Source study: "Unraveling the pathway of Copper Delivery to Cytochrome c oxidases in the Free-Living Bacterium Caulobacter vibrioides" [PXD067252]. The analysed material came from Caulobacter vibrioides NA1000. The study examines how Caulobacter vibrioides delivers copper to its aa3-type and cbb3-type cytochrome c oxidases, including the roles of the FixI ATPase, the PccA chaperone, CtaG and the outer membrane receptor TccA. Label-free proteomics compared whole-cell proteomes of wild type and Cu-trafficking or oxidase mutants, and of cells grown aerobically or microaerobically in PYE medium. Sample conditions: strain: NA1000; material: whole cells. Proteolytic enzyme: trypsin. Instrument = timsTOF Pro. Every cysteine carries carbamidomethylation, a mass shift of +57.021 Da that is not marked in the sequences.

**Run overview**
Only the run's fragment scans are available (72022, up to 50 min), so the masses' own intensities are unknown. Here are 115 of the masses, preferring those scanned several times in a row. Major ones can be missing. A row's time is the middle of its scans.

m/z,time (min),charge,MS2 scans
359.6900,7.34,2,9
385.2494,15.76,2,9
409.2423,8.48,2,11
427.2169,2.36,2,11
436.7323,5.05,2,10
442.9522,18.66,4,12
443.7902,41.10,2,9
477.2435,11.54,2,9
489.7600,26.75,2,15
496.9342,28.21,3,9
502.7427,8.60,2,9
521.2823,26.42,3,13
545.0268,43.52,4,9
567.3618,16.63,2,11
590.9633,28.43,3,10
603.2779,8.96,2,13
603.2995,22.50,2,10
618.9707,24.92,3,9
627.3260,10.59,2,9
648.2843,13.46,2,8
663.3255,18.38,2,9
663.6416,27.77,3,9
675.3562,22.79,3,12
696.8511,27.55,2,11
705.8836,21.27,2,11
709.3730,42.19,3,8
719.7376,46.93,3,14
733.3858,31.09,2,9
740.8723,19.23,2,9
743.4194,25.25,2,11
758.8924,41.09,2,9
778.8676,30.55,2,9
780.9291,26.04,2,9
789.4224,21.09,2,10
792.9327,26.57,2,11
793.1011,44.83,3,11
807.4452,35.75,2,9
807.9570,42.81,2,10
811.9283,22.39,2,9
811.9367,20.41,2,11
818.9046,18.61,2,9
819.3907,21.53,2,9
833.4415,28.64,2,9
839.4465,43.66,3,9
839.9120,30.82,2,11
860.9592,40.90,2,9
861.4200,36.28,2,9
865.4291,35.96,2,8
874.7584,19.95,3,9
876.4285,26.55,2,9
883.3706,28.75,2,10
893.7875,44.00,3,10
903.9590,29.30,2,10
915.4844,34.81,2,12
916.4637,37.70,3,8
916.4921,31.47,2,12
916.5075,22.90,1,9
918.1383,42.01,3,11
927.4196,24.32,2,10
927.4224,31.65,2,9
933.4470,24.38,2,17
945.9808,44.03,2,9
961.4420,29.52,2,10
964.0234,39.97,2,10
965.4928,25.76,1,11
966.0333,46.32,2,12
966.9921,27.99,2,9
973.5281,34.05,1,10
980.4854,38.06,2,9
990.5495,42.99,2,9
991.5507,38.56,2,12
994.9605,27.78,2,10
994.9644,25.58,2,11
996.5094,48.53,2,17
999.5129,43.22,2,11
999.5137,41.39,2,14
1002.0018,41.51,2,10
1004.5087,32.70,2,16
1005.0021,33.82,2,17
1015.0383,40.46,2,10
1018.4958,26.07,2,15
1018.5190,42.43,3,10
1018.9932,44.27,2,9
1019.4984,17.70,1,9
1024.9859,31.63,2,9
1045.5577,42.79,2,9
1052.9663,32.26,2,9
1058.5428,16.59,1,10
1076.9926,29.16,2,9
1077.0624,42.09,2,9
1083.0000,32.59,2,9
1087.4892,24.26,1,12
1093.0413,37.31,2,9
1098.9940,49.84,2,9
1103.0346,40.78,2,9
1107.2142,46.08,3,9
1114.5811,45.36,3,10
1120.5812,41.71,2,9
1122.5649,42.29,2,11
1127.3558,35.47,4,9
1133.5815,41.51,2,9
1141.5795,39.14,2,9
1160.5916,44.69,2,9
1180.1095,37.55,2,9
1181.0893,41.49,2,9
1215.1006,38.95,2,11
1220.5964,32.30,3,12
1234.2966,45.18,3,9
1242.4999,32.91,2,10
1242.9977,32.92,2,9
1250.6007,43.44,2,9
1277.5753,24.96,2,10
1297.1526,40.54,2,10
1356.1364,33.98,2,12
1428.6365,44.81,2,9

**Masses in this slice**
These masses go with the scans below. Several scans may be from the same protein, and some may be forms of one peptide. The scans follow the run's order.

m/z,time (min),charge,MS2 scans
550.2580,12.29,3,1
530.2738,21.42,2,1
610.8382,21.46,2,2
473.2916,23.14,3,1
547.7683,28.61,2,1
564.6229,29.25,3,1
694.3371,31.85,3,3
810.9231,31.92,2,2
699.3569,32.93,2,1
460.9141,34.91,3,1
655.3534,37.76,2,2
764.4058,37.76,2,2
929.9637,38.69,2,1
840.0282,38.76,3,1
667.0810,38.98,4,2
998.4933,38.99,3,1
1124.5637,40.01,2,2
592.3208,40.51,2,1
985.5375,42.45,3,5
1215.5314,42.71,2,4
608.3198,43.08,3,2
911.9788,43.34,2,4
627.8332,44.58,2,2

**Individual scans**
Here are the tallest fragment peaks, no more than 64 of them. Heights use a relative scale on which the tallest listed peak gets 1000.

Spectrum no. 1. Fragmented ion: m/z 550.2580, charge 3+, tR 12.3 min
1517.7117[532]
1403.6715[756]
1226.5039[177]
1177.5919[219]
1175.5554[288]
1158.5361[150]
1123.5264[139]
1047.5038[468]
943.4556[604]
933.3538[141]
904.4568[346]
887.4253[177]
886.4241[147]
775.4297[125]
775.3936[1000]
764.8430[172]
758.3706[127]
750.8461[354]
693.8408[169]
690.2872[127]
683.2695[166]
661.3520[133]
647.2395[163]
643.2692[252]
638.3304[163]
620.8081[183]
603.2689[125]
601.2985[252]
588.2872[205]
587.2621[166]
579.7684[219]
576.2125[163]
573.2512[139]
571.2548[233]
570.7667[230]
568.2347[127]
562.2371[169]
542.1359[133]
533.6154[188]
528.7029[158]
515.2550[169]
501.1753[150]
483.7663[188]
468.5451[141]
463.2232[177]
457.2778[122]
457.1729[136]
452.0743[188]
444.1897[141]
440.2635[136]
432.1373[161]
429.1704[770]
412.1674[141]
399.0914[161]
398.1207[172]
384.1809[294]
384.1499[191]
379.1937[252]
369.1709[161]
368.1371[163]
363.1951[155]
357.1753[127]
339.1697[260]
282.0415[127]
Sequence: MNEVQSGQNGEEAKK [90%]
Protein: Thiol:disulfide interchange protein tlpA (CCNA_02293, A0A0H3CAB2)
Peaks accounted for: 357.1753 [int(EVQ)], 379.1937 [y_7-H2O++], 429.1704 [int(QNGE)], 457.1729 [b_4-NH3], 457.2778 [y_4-H2O], 515.2550 [y_10-H2O++], 579.7684 [y_11-NH3++], 588.2872 [y_11++], 661.3520 [y_6], 750.8461 [y_14-NH3++], 758.3706 [y_7-NH3], 775.3936 [y_7], 886.4241 [y_8-NH3], 943.4556 [y_9-NH3], 1047.5038 [y_10], 1158.5361 [y_11-NH3], 1175.5554 [y_11], 1403.6715 [y_13], 1517.7117 [y_14]

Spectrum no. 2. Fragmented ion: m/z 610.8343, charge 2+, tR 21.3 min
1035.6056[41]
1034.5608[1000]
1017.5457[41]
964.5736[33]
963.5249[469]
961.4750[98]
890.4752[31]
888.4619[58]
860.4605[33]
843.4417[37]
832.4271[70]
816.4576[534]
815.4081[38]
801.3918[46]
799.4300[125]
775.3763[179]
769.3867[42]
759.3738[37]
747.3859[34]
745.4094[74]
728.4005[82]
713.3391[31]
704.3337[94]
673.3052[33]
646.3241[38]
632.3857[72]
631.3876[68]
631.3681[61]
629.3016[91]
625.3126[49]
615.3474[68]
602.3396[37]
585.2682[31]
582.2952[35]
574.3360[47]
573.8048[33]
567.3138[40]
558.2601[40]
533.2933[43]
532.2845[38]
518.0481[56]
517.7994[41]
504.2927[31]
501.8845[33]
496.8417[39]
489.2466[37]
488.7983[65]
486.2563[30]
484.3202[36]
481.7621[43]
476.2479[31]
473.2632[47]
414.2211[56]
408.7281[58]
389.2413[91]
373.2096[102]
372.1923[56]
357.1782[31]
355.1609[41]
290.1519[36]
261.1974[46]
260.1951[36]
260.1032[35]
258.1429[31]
Sequence: SVAFANKNELK [99%]
Protein: Enoyl-[acyl-carrier-protein] reductase [NADH] (fabI, A0A0H3CEH0)
Peaks accounted for: 258.1429 [b_3], 260.1951 [y_2], 373.2096 [y_6++], 389.2413 [y_3], 408.7281 [y_7++], 473.2632 [y_8-H2O++], 476.2479 [b_5], 486.2563 [y_4-NH3], 567.3138 [y_10++], 631.3681 [y_5], 728.4005 [y_6-NH3], 745.4094 [y_6], 799.4300 [y_7-NH3], 815.4081 [b_8-NH3], 816.4576 [y_7], 832.4271 [b_8], 961.4750 [b_9], 963.5249 [y_8], 1017.5457 [y_9-NH3], 1034.5608 [y_9]

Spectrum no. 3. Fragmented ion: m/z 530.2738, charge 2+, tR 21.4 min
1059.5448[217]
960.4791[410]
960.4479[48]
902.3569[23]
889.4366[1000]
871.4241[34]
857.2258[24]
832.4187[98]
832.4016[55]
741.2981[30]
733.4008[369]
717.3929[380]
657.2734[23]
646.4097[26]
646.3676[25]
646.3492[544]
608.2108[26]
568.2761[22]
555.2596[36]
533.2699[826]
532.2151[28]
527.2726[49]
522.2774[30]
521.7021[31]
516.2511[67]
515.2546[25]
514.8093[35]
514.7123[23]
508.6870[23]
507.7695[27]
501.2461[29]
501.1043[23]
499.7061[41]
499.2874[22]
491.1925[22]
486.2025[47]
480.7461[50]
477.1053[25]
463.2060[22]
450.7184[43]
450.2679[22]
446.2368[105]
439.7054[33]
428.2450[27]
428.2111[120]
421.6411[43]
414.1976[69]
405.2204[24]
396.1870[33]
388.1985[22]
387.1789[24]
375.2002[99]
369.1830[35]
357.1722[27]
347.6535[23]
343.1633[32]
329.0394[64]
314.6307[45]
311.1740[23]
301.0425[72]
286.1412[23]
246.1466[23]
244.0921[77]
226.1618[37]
Sequence: VAGDALSAAER [99%]
Protein: Cyclase homology domain protein (CCNA_01481, A0A0H3C870)
Peaks accounted for: 244.0921 [int(AGD)], 343.1633 [b_4], 375.2002 [y_3], 396.1870 [b_5-H2O], 414.1976 [b_5], 446.2368 [y_4], 480.7461 [y_10++], 515.2546 [y_5-H2O], 516.2511 [y_5-NH3], 533.2699 [y_5], 646.3492 [y_6], 717.3929 [y_7], 832.4187 [y_8], 871.4241 [y_9-H2O], 889.4366 [y_9], 960.4791 [y_10], 1059.5448 [prec]

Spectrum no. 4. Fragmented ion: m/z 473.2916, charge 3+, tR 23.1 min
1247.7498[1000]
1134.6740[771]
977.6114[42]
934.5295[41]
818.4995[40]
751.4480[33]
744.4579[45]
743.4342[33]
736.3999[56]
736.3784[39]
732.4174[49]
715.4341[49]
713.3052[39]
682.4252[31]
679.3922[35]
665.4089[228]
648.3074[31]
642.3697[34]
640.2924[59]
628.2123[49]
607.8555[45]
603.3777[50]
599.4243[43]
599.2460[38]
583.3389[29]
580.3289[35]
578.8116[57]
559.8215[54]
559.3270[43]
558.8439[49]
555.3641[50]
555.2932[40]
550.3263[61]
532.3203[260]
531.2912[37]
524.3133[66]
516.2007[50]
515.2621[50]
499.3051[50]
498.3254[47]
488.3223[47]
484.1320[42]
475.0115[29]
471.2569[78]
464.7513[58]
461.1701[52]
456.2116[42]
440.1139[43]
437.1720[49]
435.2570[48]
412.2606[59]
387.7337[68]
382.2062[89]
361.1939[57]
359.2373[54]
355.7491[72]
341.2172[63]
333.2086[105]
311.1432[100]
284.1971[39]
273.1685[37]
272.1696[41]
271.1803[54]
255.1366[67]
Sequence: AVIAIERPAPKPR [90%]
Protein: Cyclase homology domain protein (CCNA_01481, A0A0H3C870)
Peaks accounted for: 272.1696 [y_2], 284.1971 [b_3], 333.2086 [y_6++], 532.3203 [y_9++], 559.3270 [y_10-NH3++], 665.4089 [y_6], 1134.6740 [y_10], 1247.7498 [y_11]

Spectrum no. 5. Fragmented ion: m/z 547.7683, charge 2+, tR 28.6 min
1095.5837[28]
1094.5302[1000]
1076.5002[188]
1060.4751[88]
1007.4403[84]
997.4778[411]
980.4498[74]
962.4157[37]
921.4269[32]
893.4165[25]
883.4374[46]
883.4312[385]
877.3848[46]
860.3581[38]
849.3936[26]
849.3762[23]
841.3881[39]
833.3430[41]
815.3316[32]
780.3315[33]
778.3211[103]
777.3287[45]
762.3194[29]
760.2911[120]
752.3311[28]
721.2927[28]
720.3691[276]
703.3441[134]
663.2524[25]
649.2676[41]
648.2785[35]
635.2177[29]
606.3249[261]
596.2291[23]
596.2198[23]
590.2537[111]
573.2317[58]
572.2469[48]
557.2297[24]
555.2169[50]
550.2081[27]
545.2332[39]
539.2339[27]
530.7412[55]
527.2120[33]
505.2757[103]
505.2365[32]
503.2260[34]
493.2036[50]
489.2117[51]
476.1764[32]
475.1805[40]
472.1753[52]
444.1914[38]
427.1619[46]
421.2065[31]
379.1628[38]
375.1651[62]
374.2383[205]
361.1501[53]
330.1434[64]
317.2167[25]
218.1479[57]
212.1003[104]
Sequence: PNYNTMGVAK [99%]
Protein: Enoyl-[acyl-carrier-protein] reductase [NADH] (fabI, A0A0H3CEH0)
Peaks accounted for: 212.1003 [b_2], 218.1479 [y_2], 317.2167 [y_3], 361.1501 [int(YNT-H2O)], 374.2383 [y_4], 375.1651 [b_3], 379.1628 [int(YNT)], 472.1753 [b_4-NH3], 489.2117 [b_4], 493.2036 [int(NYNT)], 505.2757 [y_5], 572.2469 [b_5-H2O], 573.2317 [b_5-NH3], 590.2537 [b_5], 606.3249 [y_6], 703.3441 [y_7-NH3], 720.3691 [y_7], 721.2927 [b_6], 778.3211 [b_7], 849.3936 [a_8], 860.3581 [b_8-NH3], 877.3848 [b_8], 883.4312 [y_8], 980.4498 [y_9-NH3], 997.4778 [y_9], 1094.5302 [prec]

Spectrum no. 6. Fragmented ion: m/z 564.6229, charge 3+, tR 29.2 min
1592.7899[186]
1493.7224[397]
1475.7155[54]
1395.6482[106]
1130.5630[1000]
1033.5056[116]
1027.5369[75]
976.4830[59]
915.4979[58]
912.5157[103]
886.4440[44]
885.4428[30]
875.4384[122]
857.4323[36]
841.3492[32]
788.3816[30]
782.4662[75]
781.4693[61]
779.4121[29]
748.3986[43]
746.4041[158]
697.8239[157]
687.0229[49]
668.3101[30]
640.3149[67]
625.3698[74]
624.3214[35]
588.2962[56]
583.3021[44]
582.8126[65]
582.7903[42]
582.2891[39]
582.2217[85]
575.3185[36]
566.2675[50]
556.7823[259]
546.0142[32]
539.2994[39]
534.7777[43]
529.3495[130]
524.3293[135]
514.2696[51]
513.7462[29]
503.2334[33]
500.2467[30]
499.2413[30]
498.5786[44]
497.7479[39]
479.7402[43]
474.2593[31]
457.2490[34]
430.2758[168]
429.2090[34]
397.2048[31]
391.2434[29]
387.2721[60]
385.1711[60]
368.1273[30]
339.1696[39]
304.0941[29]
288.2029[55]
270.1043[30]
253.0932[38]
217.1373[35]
Sequence: VVVDDHDMGVTHVIR [99%]
Protein: Glutamate--tRNA ligase (gltX, Q9A721)
Peaks accounted for: 288.2029 [y_2], 304.0941 [int(DMG)], 387.2721 [y_3], 391.2434 [y_7++], 498.5786 [y_13+++], 514.2696 [y_9++], 524.3293 [y_4], 582.7903 [y_10++], 625.3698 [y_5], 640.3149 [y_11++], 697.8239 [y_12++], 781.4693 [y_7], 788.3816 [y_14-NH3++], 912.5157 [y_8], 1027.5369 [y_9], 1475.7155 [y_13-H2O], 1493.7224 [y_13], 1592.7899 [y_14]

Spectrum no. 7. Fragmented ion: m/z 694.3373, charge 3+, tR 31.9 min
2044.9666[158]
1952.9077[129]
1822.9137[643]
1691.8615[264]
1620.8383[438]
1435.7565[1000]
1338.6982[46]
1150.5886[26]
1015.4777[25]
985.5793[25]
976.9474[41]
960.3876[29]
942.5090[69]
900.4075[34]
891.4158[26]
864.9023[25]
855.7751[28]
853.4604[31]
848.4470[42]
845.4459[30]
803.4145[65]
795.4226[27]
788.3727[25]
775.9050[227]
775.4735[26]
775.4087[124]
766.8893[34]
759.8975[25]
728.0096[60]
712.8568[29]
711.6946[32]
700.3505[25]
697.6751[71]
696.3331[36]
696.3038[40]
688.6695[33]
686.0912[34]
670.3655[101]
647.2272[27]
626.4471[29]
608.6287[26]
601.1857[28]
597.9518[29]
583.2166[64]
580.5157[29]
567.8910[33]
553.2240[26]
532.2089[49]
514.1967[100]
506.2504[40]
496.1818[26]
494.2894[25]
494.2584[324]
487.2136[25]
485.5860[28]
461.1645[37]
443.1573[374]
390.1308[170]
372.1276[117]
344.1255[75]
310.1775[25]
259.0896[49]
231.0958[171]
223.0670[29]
Sequence: EEMAANPPLVTYRDPSYK [90%]
Protein: Thiol:disulfide interchange protein tlpA (CCNA_02293, A0A0H3CAB2)
Peaks accounted for: 231.0958 [a_2], 259.0896 [b_2], 310.1775 [y_2], 372.1276 [b_3-H2O], 390.1308 [b_3], 443.1573 [b_4-H2O], 461.1645 [b_4], 494.2584 [y_4], 506.2504 [y_8-H2O++], 514.1967 [b_5-H2O], 532.2089 [b_5], 688.6695 [prec-NH3+++], 766.8893 [y_13-NH3++], 775.4087 [y_13++], 775.9050 [y_13++ M+1], 1338.6982 [y_11], 1435.7565 [y_12], 1620.8383 [y_14], 1691.8615 [y_15], 1822.9137 [y_16]

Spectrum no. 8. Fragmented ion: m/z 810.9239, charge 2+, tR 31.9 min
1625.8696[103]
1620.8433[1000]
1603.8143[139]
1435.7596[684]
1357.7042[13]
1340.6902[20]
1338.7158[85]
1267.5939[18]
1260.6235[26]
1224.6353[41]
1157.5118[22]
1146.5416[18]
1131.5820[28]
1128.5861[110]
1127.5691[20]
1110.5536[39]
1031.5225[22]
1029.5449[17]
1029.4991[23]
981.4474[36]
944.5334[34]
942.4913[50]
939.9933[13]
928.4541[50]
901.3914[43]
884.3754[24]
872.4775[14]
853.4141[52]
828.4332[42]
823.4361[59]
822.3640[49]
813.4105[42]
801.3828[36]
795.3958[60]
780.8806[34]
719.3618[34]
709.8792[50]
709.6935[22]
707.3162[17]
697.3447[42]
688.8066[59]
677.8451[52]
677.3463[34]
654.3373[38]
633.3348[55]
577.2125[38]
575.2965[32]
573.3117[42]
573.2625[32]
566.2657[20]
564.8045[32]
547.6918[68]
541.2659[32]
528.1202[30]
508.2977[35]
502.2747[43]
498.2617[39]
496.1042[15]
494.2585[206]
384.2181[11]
Against scan 7, the neutral mass is about 460.16 Da lighter. The peaks in common include that scan's y_4, y_11 and y_12.
Sequence: ANPPLVTYRDPSYK [99%]
Protein: Thiol:disulfide interchange protein tlpA (CCNA_02293, A0A0H3CAB2)
Peaks accounted for: 494.2585 [y_4], 498.2617 [b_9-NH3++], 709.8792 [y_12-NH3++], 928.4541 [y_7], 1029.4991 [y_8], 1110.5536 [b_10-NH3], 1127.5691 [b_10], 1128.5861 [y_9], 1224.6353 [b_11], 1338.7158 [y_11], 1435.7596 [y_12], 1620.8433 [prec]

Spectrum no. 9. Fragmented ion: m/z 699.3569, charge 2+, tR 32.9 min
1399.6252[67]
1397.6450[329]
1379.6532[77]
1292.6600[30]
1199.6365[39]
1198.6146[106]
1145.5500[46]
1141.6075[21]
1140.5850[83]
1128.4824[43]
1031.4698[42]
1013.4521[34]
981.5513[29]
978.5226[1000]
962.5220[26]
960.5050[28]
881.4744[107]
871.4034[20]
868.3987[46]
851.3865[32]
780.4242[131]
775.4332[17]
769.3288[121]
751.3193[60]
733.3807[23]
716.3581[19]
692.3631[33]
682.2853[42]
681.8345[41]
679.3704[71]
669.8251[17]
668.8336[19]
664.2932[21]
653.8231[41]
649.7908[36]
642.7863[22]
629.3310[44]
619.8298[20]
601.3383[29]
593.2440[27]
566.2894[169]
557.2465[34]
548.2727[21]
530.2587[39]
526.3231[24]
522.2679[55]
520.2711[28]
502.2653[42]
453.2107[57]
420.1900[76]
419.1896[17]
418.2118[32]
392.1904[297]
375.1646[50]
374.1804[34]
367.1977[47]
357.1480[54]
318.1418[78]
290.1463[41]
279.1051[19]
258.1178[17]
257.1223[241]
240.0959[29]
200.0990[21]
Sequence: AQGYPTTIIYDR [99%]
Protein: Thiol:disulfide interchange protein tlpA (CCNA_02293, A0A0H3CAB2)
Peaks accounted for: 200.0990 [b_2], 240.0959 [b_3-NH3], 257.1223 [b_3], 290.1463 [y_2], 392.1904 [a_4], 419.1896 [int(GYPT)], 420.1900 [b_4], 453.2107 [y_3], 526.3231 [int(PTTII)], 548.2727 [y_4-H2O], 566.2894 [y_4], 679.3704 [y_5], 780.4242 [y_6], 881.4744 [y_7], 960.5050 [y_8-H2O], 978.5226 [y_8], 1141.6075 [y_9], 1198.6146 [y_10]

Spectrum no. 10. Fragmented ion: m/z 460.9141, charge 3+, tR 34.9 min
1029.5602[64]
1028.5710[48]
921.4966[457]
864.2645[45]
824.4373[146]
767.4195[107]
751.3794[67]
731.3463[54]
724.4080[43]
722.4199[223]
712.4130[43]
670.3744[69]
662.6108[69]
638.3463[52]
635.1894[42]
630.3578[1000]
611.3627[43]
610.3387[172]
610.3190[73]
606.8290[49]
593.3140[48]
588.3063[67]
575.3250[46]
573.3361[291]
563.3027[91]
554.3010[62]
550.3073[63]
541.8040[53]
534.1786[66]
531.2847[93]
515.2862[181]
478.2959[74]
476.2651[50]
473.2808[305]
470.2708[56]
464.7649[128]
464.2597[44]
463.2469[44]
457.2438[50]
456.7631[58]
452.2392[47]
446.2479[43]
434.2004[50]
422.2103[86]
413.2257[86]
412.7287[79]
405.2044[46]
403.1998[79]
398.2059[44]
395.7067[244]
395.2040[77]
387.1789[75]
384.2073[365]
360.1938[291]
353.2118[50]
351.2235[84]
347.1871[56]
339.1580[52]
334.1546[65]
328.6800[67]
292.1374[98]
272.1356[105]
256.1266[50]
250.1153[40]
Sequence: APSPTGFLHIGGAR [90%]
Protein: Glutamate--tRNA ligase (gltX, Q9A721)
Peaks accounted for: 256.1266 [b_3], 360.1938 [y_4], 464.2597 [y_9++], 473.2808 [y_5], 554.3010 [y_11-H2O++], 563.3027 [y_11++], 593.3140 [y_6-NH3], 606.8290 [y_12++], 610.3387 [y_6], 1028.5710 [y_10]

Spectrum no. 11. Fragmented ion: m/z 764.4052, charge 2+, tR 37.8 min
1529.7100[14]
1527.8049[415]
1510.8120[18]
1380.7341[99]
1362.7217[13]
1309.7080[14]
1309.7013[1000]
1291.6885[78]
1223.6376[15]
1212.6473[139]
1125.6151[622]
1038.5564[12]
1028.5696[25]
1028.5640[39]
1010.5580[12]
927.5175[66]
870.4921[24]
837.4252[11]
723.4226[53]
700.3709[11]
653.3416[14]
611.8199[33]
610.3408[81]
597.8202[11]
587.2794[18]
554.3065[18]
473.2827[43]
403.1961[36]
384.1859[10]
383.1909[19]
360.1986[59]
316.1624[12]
Against scan 10, the neutral mass is about 147.08 Da heavier. Recurring here: that scan's y_4, y_5, y_6 and y_10. Shifted by that mass: scan 10's b_3 to 403.1961 (b_4 here).
Sequence: FAPSPTGFLHIGGAR [99%]
Protein: Glutamate--tRNA ligase (gltX, Q9A721)
Peaks accounted for: 316.1624 [b_3], 360.1986 [y_4], 383.1909 [int(PSPT)], 403.1961 [b_4], 473.2827 [y_5], 554.3065 [y_11-H2O++], 587.2794 [int(PSPTGF)], 597.8202 [y_12-H2O++], 610.3408 [y_6], 653.3416 [int(PTGFLH)], 723.4226 [y_7], 870.4921 [y_8], 927.5175 [y_9], 1010.5580 [y_10-H2O], 1028.5640 [y_10], 1125.6151 [y_11], 1212.6473 [y_12], 1291.6885 [y_13-H2O], 1309.7013 [y_13], 1362.7217 [y_14-H2O], 1380.7341 [y_14], 1527.8049 [prec]

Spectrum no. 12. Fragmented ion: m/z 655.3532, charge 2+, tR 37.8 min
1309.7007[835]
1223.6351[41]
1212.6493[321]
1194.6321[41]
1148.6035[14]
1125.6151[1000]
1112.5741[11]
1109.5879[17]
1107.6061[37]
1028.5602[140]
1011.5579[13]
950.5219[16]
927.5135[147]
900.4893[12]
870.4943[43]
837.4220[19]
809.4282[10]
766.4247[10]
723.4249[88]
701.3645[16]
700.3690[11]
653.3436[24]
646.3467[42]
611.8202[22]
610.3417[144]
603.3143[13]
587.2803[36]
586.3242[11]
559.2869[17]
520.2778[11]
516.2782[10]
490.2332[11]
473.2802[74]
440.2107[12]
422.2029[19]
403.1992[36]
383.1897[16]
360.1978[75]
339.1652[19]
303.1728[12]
Relative to scan 10, the neutral mass is about 71.03 Da lighter. The peaks in common include that scan's y_4, y_5, y_6 and y_10.
Sequence: PSPTGFLHIGGAR [99%]
Protein: Glutamate--tRNA ligase (gltX, Q9A721)
Peaks accounted for: 303.1728 [y_3], 360.1978 [y_4], 383.1897 [b_4], 403.1992 [int(PTGF)], 422.2029 [b_5-H2O], 440.2107 [b_5], 473.2802 [y_5], 516.2782 [int(PTGFL)], 559.2869 [b_12-H2O++], 587.2803 [b_6], 610.3417 [y_6], 646.3467 [prec-H2O++], 700.3690 [b_7], 723.4249 [y_7], 809.4282 [a_8], 837.4220 [b_8], 870.4943 [y_8], 927.5135 [y_9], 950.5219 [b_9], 1028.5602 [y_10], 1107.6061 [y_11-H2O], 1125.6151 [y_11], 1194.6321 [y_12-H2O], 1212.6493 [y_12], 1309.7007 [prec]

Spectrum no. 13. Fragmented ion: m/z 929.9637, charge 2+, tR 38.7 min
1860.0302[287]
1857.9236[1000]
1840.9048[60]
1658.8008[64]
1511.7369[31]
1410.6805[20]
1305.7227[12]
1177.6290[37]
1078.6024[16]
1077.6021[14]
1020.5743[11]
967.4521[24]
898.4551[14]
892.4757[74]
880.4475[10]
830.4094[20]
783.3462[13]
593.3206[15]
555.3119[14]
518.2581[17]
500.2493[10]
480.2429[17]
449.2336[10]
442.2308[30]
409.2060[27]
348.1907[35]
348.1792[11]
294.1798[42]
Sequence: TVFTSMDGKPTTLADFK [99%]
Protein: Thiol:disulfide interchange protein tlpA (CCNA_02293, A0A0H3CAB2)
Peaks accounted for: 294.1798 [y_2], 348.1907 [b_3], 409.2060 [y_3], 449.2336 [b_4], 480.2429 [y_4], 518.2581 [b_5-H2O], 593.3206 [y_5], 892.4757 [y_8], 967.4521 [b_9], 1020.5743 [y_9], 1077.6021 [y_10], 1078.6024 [y_10 M+1], 1410.6805 [y_13], 1511.7369 [y_14], 1658.8008 [y_15]

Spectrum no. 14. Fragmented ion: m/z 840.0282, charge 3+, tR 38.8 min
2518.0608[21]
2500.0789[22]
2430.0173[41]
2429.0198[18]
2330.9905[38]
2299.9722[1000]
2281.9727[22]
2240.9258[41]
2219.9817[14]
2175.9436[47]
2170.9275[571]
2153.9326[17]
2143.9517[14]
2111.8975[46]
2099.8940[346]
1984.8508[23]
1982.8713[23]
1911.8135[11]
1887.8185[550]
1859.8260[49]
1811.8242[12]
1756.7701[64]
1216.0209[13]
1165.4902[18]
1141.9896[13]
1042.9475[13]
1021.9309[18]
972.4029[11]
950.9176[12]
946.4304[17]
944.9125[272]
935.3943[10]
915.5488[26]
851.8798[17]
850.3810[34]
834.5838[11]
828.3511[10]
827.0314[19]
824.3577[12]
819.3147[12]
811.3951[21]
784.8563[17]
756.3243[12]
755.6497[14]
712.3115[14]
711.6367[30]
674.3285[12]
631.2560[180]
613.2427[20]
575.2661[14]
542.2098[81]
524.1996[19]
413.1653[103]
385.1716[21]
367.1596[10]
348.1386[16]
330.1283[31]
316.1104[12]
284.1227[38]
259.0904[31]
Sequence: STTGEVVHVDAGFHMMGMPDAEEA [99%]
Protein: Enoyl-[acyl-carrier-protein] reductase [NADH] (fabI, A0A0H3CEH0)
Peaks accounted for: 259.0904 [int(EE)], 284.1227 [int(PDA)], 316.1104 [int(DAE)], 330.1283 [y_3-H2O], 348.1386 [y_3], 413.1653 [int(PDAE)], 542.2098 [int(PDAEE)], 575.2661 [b_6], 613.2427 [y_6-H2O], 631.2560 [y_6], 674.3285 [b_7], 784.8563 [b_15++], 811.3951 [b_8], 819.3147 [y_8], 850.3810 [b_16++], 935.3943 [b_18-H2O++], 972.4029 [y_18++], 1021.9309 [y_19++], 1165.4902 [y_22++], 1216.0209 [y_23++], 1756.7701 [b_17], 1859.8260 [a_18], 1887.8185 [b_18], 1984.8508 [b_19], 2099.8940 [b_20], 2153.9326 [y_20-H2O], 2170.9275 [b_21], 2281.9727 [b_22-H2O], 2299.9722 [b_22], 2429.0198 [b_23], 2430.0173 [b_23 M+1], 2518.0608 [prec]

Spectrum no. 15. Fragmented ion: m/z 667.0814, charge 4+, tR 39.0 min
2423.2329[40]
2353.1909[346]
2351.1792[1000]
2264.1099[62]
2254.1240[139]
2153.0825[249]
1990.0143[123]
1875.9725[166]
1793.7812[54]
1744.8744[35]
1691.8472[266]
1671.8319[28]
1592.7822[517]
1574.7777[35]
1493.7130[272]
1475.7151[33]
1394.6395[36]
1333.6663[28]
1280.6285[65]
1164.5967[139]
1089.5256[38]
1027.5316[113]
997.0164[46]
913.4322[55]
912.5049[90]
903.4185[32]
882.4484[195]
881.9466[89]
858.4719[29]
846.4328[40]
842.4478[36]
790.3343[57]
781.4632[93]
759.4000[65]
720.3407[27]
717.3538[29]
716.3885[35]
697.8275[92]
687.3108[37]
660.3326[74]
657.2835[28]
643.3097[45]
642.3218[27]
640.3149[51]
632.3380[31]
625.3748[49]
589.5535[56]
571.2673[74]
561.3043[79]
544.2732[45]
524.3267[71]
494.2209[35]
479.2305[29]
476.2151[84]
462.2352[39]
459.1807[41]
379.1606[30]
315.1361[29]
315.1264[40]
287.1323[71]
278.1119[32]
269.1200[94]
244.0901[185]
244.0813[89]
Compared with scan 6, this peptide measures about 973.45 Da heavier. Recurring here: scan 6's y_5, y_7, y_8, y_9, y_11++, y_12++, y_13 and y_14.
Sequence: ADGAPTYNLAVVVDDHDMGVTHVIR [99%]
Protein: Glutamate--tRNA ligase (gltX, Q9A721)
Peaks accounted for: 244.0901 [b_3], 278.1119 [int(YN)], 287.1323 [a_4], 315.1264 [b_4], 379.1606 [int(TYN)], 462.2352 [int(YNLA)], 476.2151 [int(PTYN)], 524.3267 [y_4], 625.3748 [y_5], 640.3149 [y_11++], 660.3326 [int(PTYNLA)], 697.8275 [y_12++], 781.4632 [y_7], 790.3343 [b_8], 846.4328 [y_15++], 881.9466 [y_16++], 903.4185 [b_9], 912.5049 [y_8], 1027.5316 [y_9], 1164.5967 [y_10], 1394.6395 [y_12], 1475.7151 [y_13-H2O], 1493.7130 [y_13], 1574.7777 [y_14-H2O], 1592.7822 [y_14], 1691.8472 [y_15], 1744.8744 [y_16-H2O], 1875.9725 [y_17], 1990.0143 [y_18], 2153.0825 [y_19], 2254.1240 [y_20], 2351.1792 [y_21]

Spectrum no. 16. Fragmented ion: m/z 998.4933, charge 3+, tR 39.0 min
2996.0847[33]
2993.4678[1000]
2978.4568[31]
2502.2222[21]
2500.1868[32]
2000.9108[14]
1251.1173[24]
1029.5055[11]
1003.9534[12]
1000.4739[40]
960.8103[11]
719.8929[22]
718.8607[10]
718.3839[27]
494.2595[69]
Against scan 8, this peptide measures about 1372.62 Da heavier. The peaks in common include scan 8's y_4 and y_8. Shifted by that mass: that scan's b_10 to 2500.1868 (b_22 here).
Sequence: DSDLNLVREEMAANPPLVTYRDPSYK [60%]
Protein: Thiol:disulfide interchange protein tlpA (CCNA_02293, A0A0H3CAB2), if the peptide is right
Peaks accounted for: 494.2595 [y_4], 718.3839 [y_12++], 1029.5055 [y_8], 2500.1868 [b_22], 2993.4678 [prec]

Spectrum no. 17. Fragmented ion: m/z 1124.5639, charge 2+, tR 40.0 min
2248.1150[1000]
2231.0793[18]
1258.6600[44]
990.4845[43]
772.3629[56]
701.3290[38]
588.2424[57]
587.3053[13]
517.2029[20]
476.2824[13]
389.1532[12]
Sequence: DAMAQAIAFAPTAYAAHASTLR [90%]
Protein: Cyclase homology domain protein (CCNA_01481, A0A0H3C870)
Peaks accounted for: 389.1532 [b_4], 476.2824 [y_4], 517.2029 [b_5], 588.2424 [b_6], 701.3290 [b_7], 772.3629 [b_8], 990.4845 [b_10], 1258.6600 [y_12], 2248.1150 [prec]

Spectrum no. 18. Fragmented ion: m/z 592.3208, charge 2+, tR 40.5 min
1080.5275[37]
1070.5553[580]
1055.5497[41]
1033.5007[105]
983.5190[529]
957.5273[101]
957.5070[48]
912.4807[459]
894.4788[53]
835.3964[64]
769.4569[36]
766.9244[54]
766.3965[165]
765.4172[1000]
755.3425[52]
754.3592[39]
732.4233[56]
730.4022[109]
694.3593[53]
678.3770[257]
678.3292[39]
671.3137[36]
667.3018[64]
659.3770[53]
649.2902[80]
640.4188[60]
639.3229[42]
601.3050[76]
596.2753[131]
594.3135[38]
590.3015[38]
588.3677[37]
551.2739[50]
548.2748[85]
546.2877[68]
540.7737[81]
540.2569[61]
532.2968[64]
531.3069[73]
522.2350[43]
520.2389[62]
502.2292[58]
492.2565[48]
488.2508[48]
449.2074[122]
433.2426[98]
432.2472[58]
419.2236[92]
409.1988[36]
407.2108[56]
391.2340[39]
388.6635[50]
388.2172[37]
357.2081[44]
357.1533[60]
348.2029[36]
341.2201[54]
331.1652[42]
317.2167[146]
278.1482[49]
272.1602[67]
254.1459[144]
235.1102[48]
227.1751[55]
Sequence: ISAFSFVDVAK [99%]
Protein: Enoyl-[acyl-carrier-protein] reductase [NADH] (fabI, A0A0H3CEH0)
Peaks accounted for: 254.1459 [b_3-H2O], 272.1602 [b_3], 317.2167 [y_3], 391.2340 [a_4], 419.2236 [b_4], 432.2472 [y_4], 488.2508 [b_5-H2O], 492.2565 [y_9++], 531.3069 [y_5], 678.3770 [y_6], 765.4172 [y_7], 894.4788 [y_8-H2O], 912.4807 [y_8], 983.5190 [y_9], 1070.5553 [y_10]

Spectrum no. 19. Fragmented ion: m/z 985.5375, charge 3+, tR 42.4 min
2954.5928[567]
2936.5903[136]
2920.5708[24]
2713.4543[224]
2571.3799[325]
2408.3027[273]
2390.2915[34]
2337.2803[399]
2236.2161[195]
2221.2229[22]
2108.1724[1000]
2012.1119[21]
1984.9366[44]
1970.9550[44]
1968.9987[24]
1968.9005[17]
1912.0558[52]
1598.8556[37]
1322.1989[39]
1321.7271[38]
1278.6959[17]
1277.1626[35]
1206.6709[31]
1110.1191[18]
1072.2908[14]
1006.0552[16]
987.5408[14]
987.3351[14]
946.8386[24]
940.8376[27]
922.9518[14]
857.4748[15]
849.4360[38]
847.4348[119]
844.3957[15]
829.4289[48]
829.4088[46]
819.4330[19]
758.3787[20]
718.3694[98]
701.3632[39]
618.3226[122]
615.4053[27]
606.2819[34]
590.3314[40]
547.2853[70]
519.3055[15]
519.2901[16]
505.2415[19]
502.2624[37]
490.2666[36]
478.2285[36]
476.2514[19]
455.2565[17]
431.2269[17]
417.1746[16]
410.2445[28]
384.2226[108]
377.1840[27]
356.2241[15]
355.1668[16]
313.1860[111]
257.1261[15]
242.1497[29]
Sequence: LQAAYATQPVTVLPISVDRDSDLNLVR [90%]
Protein: Thiol:disulfide interchange protein tlpA (CCNA_02293, A0A0H3CAB2)
Peaks accounted for: 242.1497 [b_2], 313.1860 [b_3], 377.1840 [int(AAYA)], 384.2226 [b_4], 519.2901 [a_5], 547.2853 [b_5], 590.3314 [a_6], 618.3226 [b_6], 701.3632 [b_7-H2O], 819.4330 [a_8], 829.4289 [b_8-H2O], 847.4348 [b_8], 1006.0552 [y_18++], 1110.1191 [y_20-NH3++], 1277.1626 [y_23-H2O++], 1321.7271 [y_24++], 1598.8556 [y_14], 1912.0558 [y_17], 2108.1724 [y_19], 2236.2161 [y_20], 2337.2803 [y_21], 2390.2915 [y_22-H2O], 2408.3027 [y_22], 2571.3799 [y_23], 2713.4543 [y_25], 2954.5928 [prec]

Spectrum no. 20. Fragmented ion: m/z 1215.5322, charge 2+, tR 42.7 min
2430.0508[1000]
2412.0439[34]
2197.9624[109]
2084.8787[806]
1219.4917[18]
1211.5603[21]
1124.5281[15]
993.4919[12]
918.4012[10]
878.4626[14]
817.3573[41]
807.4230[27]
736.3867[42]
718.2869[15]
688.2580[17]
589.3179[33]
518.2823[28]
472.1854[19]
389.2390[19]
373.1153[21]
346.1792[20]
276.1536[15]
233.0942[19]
Sequence: TMIPCDVTDDASMDAAFAEIEK [99%]
Protein: Enoyl-[acyl-carrier-protein] reductase [NADH] (fabI, A0A0H3CEH0)
Peaks accounted for: 233.0942 [b_2], 276.1536 [y_2], 346.1792 [b_3], 373.1153 [int(PCD)], 389.2390 [y_3], 472.1854 [int(PCDV)], 518.2823 [y_4], 589.3179 [y_5], 688.2580 [int(PCDVTD)], 718.2869 [b_6], 736.3867 [y_6], 807.4230 [y_7], 817.3573 [b_7], 878.4626 [y_8], 918.4012 [b_8], 993.4919 [y_9], 1124.5281 [y_10], 1211.5603 [y_11], 1219.4917 [b_11], 2084.8787 [y_19], 2197.9624 [y_20], 2430.0508 [prec]

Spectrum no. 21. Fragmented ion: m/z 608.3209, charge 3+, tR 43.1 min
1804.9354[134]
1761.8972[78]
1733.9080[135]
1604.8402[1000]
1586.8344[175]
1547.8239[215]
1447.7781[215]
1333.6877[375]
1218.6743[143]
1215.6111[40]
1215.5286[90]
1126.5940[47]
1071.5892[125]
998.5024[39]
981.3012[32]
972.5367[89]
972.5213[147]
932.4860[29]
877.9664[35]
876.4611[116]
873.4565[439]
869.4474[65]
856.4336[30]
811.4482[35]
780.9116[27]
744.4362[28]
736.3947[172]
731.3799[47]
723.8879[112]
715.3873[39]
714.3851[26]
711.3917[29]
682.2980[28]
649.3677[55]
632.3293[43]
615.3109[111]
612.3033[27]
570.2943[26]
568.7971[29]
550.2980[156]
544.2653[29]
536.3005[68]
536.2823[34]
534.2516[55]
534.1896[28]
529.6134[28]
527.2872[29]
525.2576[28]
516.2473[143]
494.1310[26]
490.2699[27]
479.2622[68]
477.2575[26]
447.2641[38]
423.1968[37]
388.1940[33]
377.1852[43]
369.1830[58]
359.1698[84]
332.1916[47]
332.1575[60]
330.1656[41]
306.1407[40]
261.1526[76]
Sequence: AFGTIDFVVHSVAFANK [99%]
Protein: Enoyl-[acyl-carrier-protein] reductase [NADH] (fabI, A0A0H3CEH0)
Peaks accounted for: 261.1526 [y_2], 330.1656 [int(TID)], 332.1916 [y_3], 359.1698 [b_4-H2O], 377.1852 [b_4], 479.2622 [y_4], 490.2699 [b_5], 527.2872 [y_10-H2O++], 536.3005 [y_10++], 550.2980 [y_5], 632.3293 [y_6-NH3], 649.3677 [y_6], 715.3873 [y_13-NH3++], 723.8879 [y_13++], 736.3947 [y_7], 856.4336 [y_8-NH3], 873.4565 [y_8], 876.4611 [y_16++], 932.4860 [b_9-H2O], 972.5213 [y_9], 1071.5892 [y_10], 1218.6743 [y_11], 1333.6877 [y_12], 1547.8239 [y_14], 1586.8344 [y_15-H2O], 1604.8402 [y_15], 1733.9080 [y_16-H2O]

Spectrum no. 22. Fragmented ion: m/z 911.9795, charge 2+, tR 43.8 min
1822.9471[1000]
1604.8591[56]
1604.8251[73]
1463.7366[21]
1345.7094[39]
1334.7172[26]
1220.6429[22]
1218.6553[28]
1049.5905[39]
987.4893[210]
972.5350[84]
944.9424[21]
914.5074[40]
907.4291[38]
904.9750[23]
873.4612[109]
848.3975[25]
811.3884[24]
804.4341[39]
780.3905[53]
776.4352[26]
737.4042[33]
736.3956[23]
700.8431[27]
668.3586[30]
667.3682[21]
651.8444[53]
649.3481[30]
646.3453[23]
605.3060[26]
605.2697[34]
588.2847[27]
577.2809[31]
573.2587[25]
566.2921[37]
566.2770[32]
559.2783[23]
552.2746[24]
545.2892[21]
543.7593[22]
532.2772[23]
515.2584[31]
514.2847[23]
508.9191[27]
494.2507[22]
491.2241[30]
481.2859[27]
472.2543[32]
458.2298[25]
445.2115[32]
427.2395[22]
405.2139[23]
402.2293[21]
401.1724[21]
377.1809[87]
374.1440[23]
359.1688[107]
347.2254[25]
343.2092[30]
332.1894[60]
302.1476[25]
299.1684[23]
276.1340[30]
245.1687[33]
The same neutral mass as scan 21, at another charge. Recurring here: that scan's b_4, y_3, y_7, y_8, y_9, y_11 and y_15.
Sequence: AFGTIDFVVHSVAFANK [99%]
Protein: Enoyl-[acyl-carrier-protein] reductase [NADH] (fabI, A0A0H3CEH0)
Peaks accounted for: 276.1340 [b_3], 332.1894 [y_3], 359.1688 [b_4-H2O], 377.1809 [b_4], 472.2543 [b_5-H2O], 736.3956 [y_7], 873.4612 [y_8], 972.5350 [y_9], 1218.6553 [y_11], 1604.8591 [y_15], 1822.9471 [prec]

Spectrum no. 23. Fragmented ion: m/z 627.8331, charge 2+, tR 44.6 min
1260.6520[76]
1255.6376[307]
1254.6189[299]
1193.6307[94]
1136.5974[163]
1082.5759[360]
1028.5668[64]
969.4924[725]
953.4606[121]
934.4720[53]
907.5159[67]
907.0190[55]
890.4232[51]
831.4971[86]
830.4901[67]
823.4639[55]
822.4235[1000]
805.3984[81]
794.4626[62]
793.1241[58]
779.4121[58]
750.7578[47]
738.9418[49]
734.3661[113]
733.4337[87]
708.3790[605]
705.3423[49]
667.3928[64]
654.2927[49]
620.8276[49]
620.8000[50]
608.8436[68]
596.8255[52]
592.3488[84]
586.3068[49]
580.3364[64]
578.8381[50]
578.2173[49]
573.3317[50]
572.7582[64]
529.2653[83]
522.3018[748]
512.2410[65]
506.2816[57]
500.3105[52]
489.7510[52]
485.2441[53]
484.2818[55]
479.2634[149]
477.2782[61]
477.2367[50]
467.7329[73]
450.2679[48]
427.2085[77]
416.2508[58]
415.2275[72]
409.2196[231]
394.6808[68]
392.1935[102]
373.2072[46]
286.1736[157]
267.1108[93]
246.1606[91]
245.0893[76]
Sequence: TALFNWLYAR [99%]
Protein: Glutamate--tRNA ligase (gltX, Q9A721)
Peaks accounted for: 246.1606 [y_2], 286.1736 [b_3], 392.1935 [y_3-NH3], 409.2196 [y_3], 415.2275 [b_4-H2O], 485.2441 [y_7++], 522.3018 [y_4], 708.3790 [y_5], 805.3984 [y_6-NH3], 822.4235 [y_6], 969.4924 [y_7], 1082.5759 [y_8], 1136.5974 [y_9-NH3]

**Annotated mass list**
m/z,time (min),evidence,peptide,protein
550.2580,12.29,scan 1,MNEVQSGQNGEEAKK,Thiol:disulfide interchange protein tlpA (A0A0H3CAB2)
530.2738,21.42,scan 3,VAGDALSAAER,Cyclase homology domain protein (A0A0H3C870)
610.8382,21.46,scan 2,SVAFANKNELK,fabI
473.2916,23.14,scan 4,AVIAIERPAPKPR,Cyclase homology domain protein (A0A0H3C870)
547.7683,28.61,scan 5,PNYNTMGVAK,fabI
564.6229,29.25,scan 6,VVVDDHDMGVTHVIR,gltX
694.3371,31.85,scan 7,EEMAANPPLVTYRDPSYK,Thiol:disulfide interchange protein tlpA (A0A0H3CAB2)
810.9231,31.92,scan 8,ANPPLVTYRDPSYK,Thiol:disulfide interchange protein tlpA (A0A0H3CAB2)
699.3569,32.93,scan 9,AQGYPTTIIYDR,Thiol:disulfide interchange protein tlpA (A0A0H3CAB2)
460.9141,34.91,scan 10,APSPTGFLHIGGAR,gltX
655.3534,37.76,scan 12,PSPTGFLHIGGAR,gltX
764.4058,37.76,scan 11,FAPSPTGFLHIGGAR,gltX
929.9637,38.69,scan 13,TVFTSMDGKPTTLADFK,Thiol:disulfide interchange protein tlpA (A0A0H3CAB2)
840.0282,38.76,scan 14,STTGEVVHVDAGFHMMGMPDAEEA,fabI
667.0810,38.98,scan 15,ADGAPTYNLAVVVDDHDMGVTHVIR,gltX
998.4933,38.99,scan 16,DSDLNLVREEMAANPPLVTYRDPSYK (uncertain),"Thiol:disulfide interchange protein tlpA (A0A0H3CAB2), if the peptide is right"
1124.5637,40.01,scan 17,DAMAQAIAFAPTAYAAHASTLR,Cyclase homology domain protein (A0A0H3C870)
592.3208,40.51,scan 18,ISAFSFVDVAK,fabI
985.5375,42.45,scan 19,LQAAYATQPVTVLPISVDRDSDLNLVR,Thiol:disulfide interchange protein tlpA (A0A0H3CAB2)
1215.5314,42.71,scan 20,TMIPCDVTDDASMDAAFAEIEK,fabI
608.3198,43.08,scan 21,AFGTIDFVVHSVAFANK,fabI
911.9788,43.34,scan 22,AFGTIDFVVHSVAFANK,fabI
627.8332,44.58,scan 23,TALFNWLYAR,gltX

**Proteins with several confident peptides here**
- Scans 1, 7, 8, 9, 13 and 19: 6 peptides of Thiol:disulfide interchange protein tlpA (CCNA_02293, A0A0H3CAB2). These scans cover residues 1-15, 74-90, 116-160 and 169-180 of its 210 residues. Scan 16 may belong here too.
- Scans 2, 5, 14, 18, 20, 21 and 22: 6 peptides of Enoyl-[acyl-carrier-protein] reductase [NADH] (fabI, A0A0H3CEH0). These scans cover residues 68-110, 128-138, 163-172 and 248-271 of its 271 residues.
- Scans 3, 4 and 17: 3 peptides of Cyclase homology domain protein (CCNA_01481, A0A0H3C870). These scans cover residues 123-133, 173-194 and 383-395 of its 581 residues.
- Scans 6, 10, 11, 12, 15 and 23: 6 peptides of Glutamate--tRNA ligase (gltX, Q9A721). These scans cover residues 13-37 and 178-202 of its 470 residues.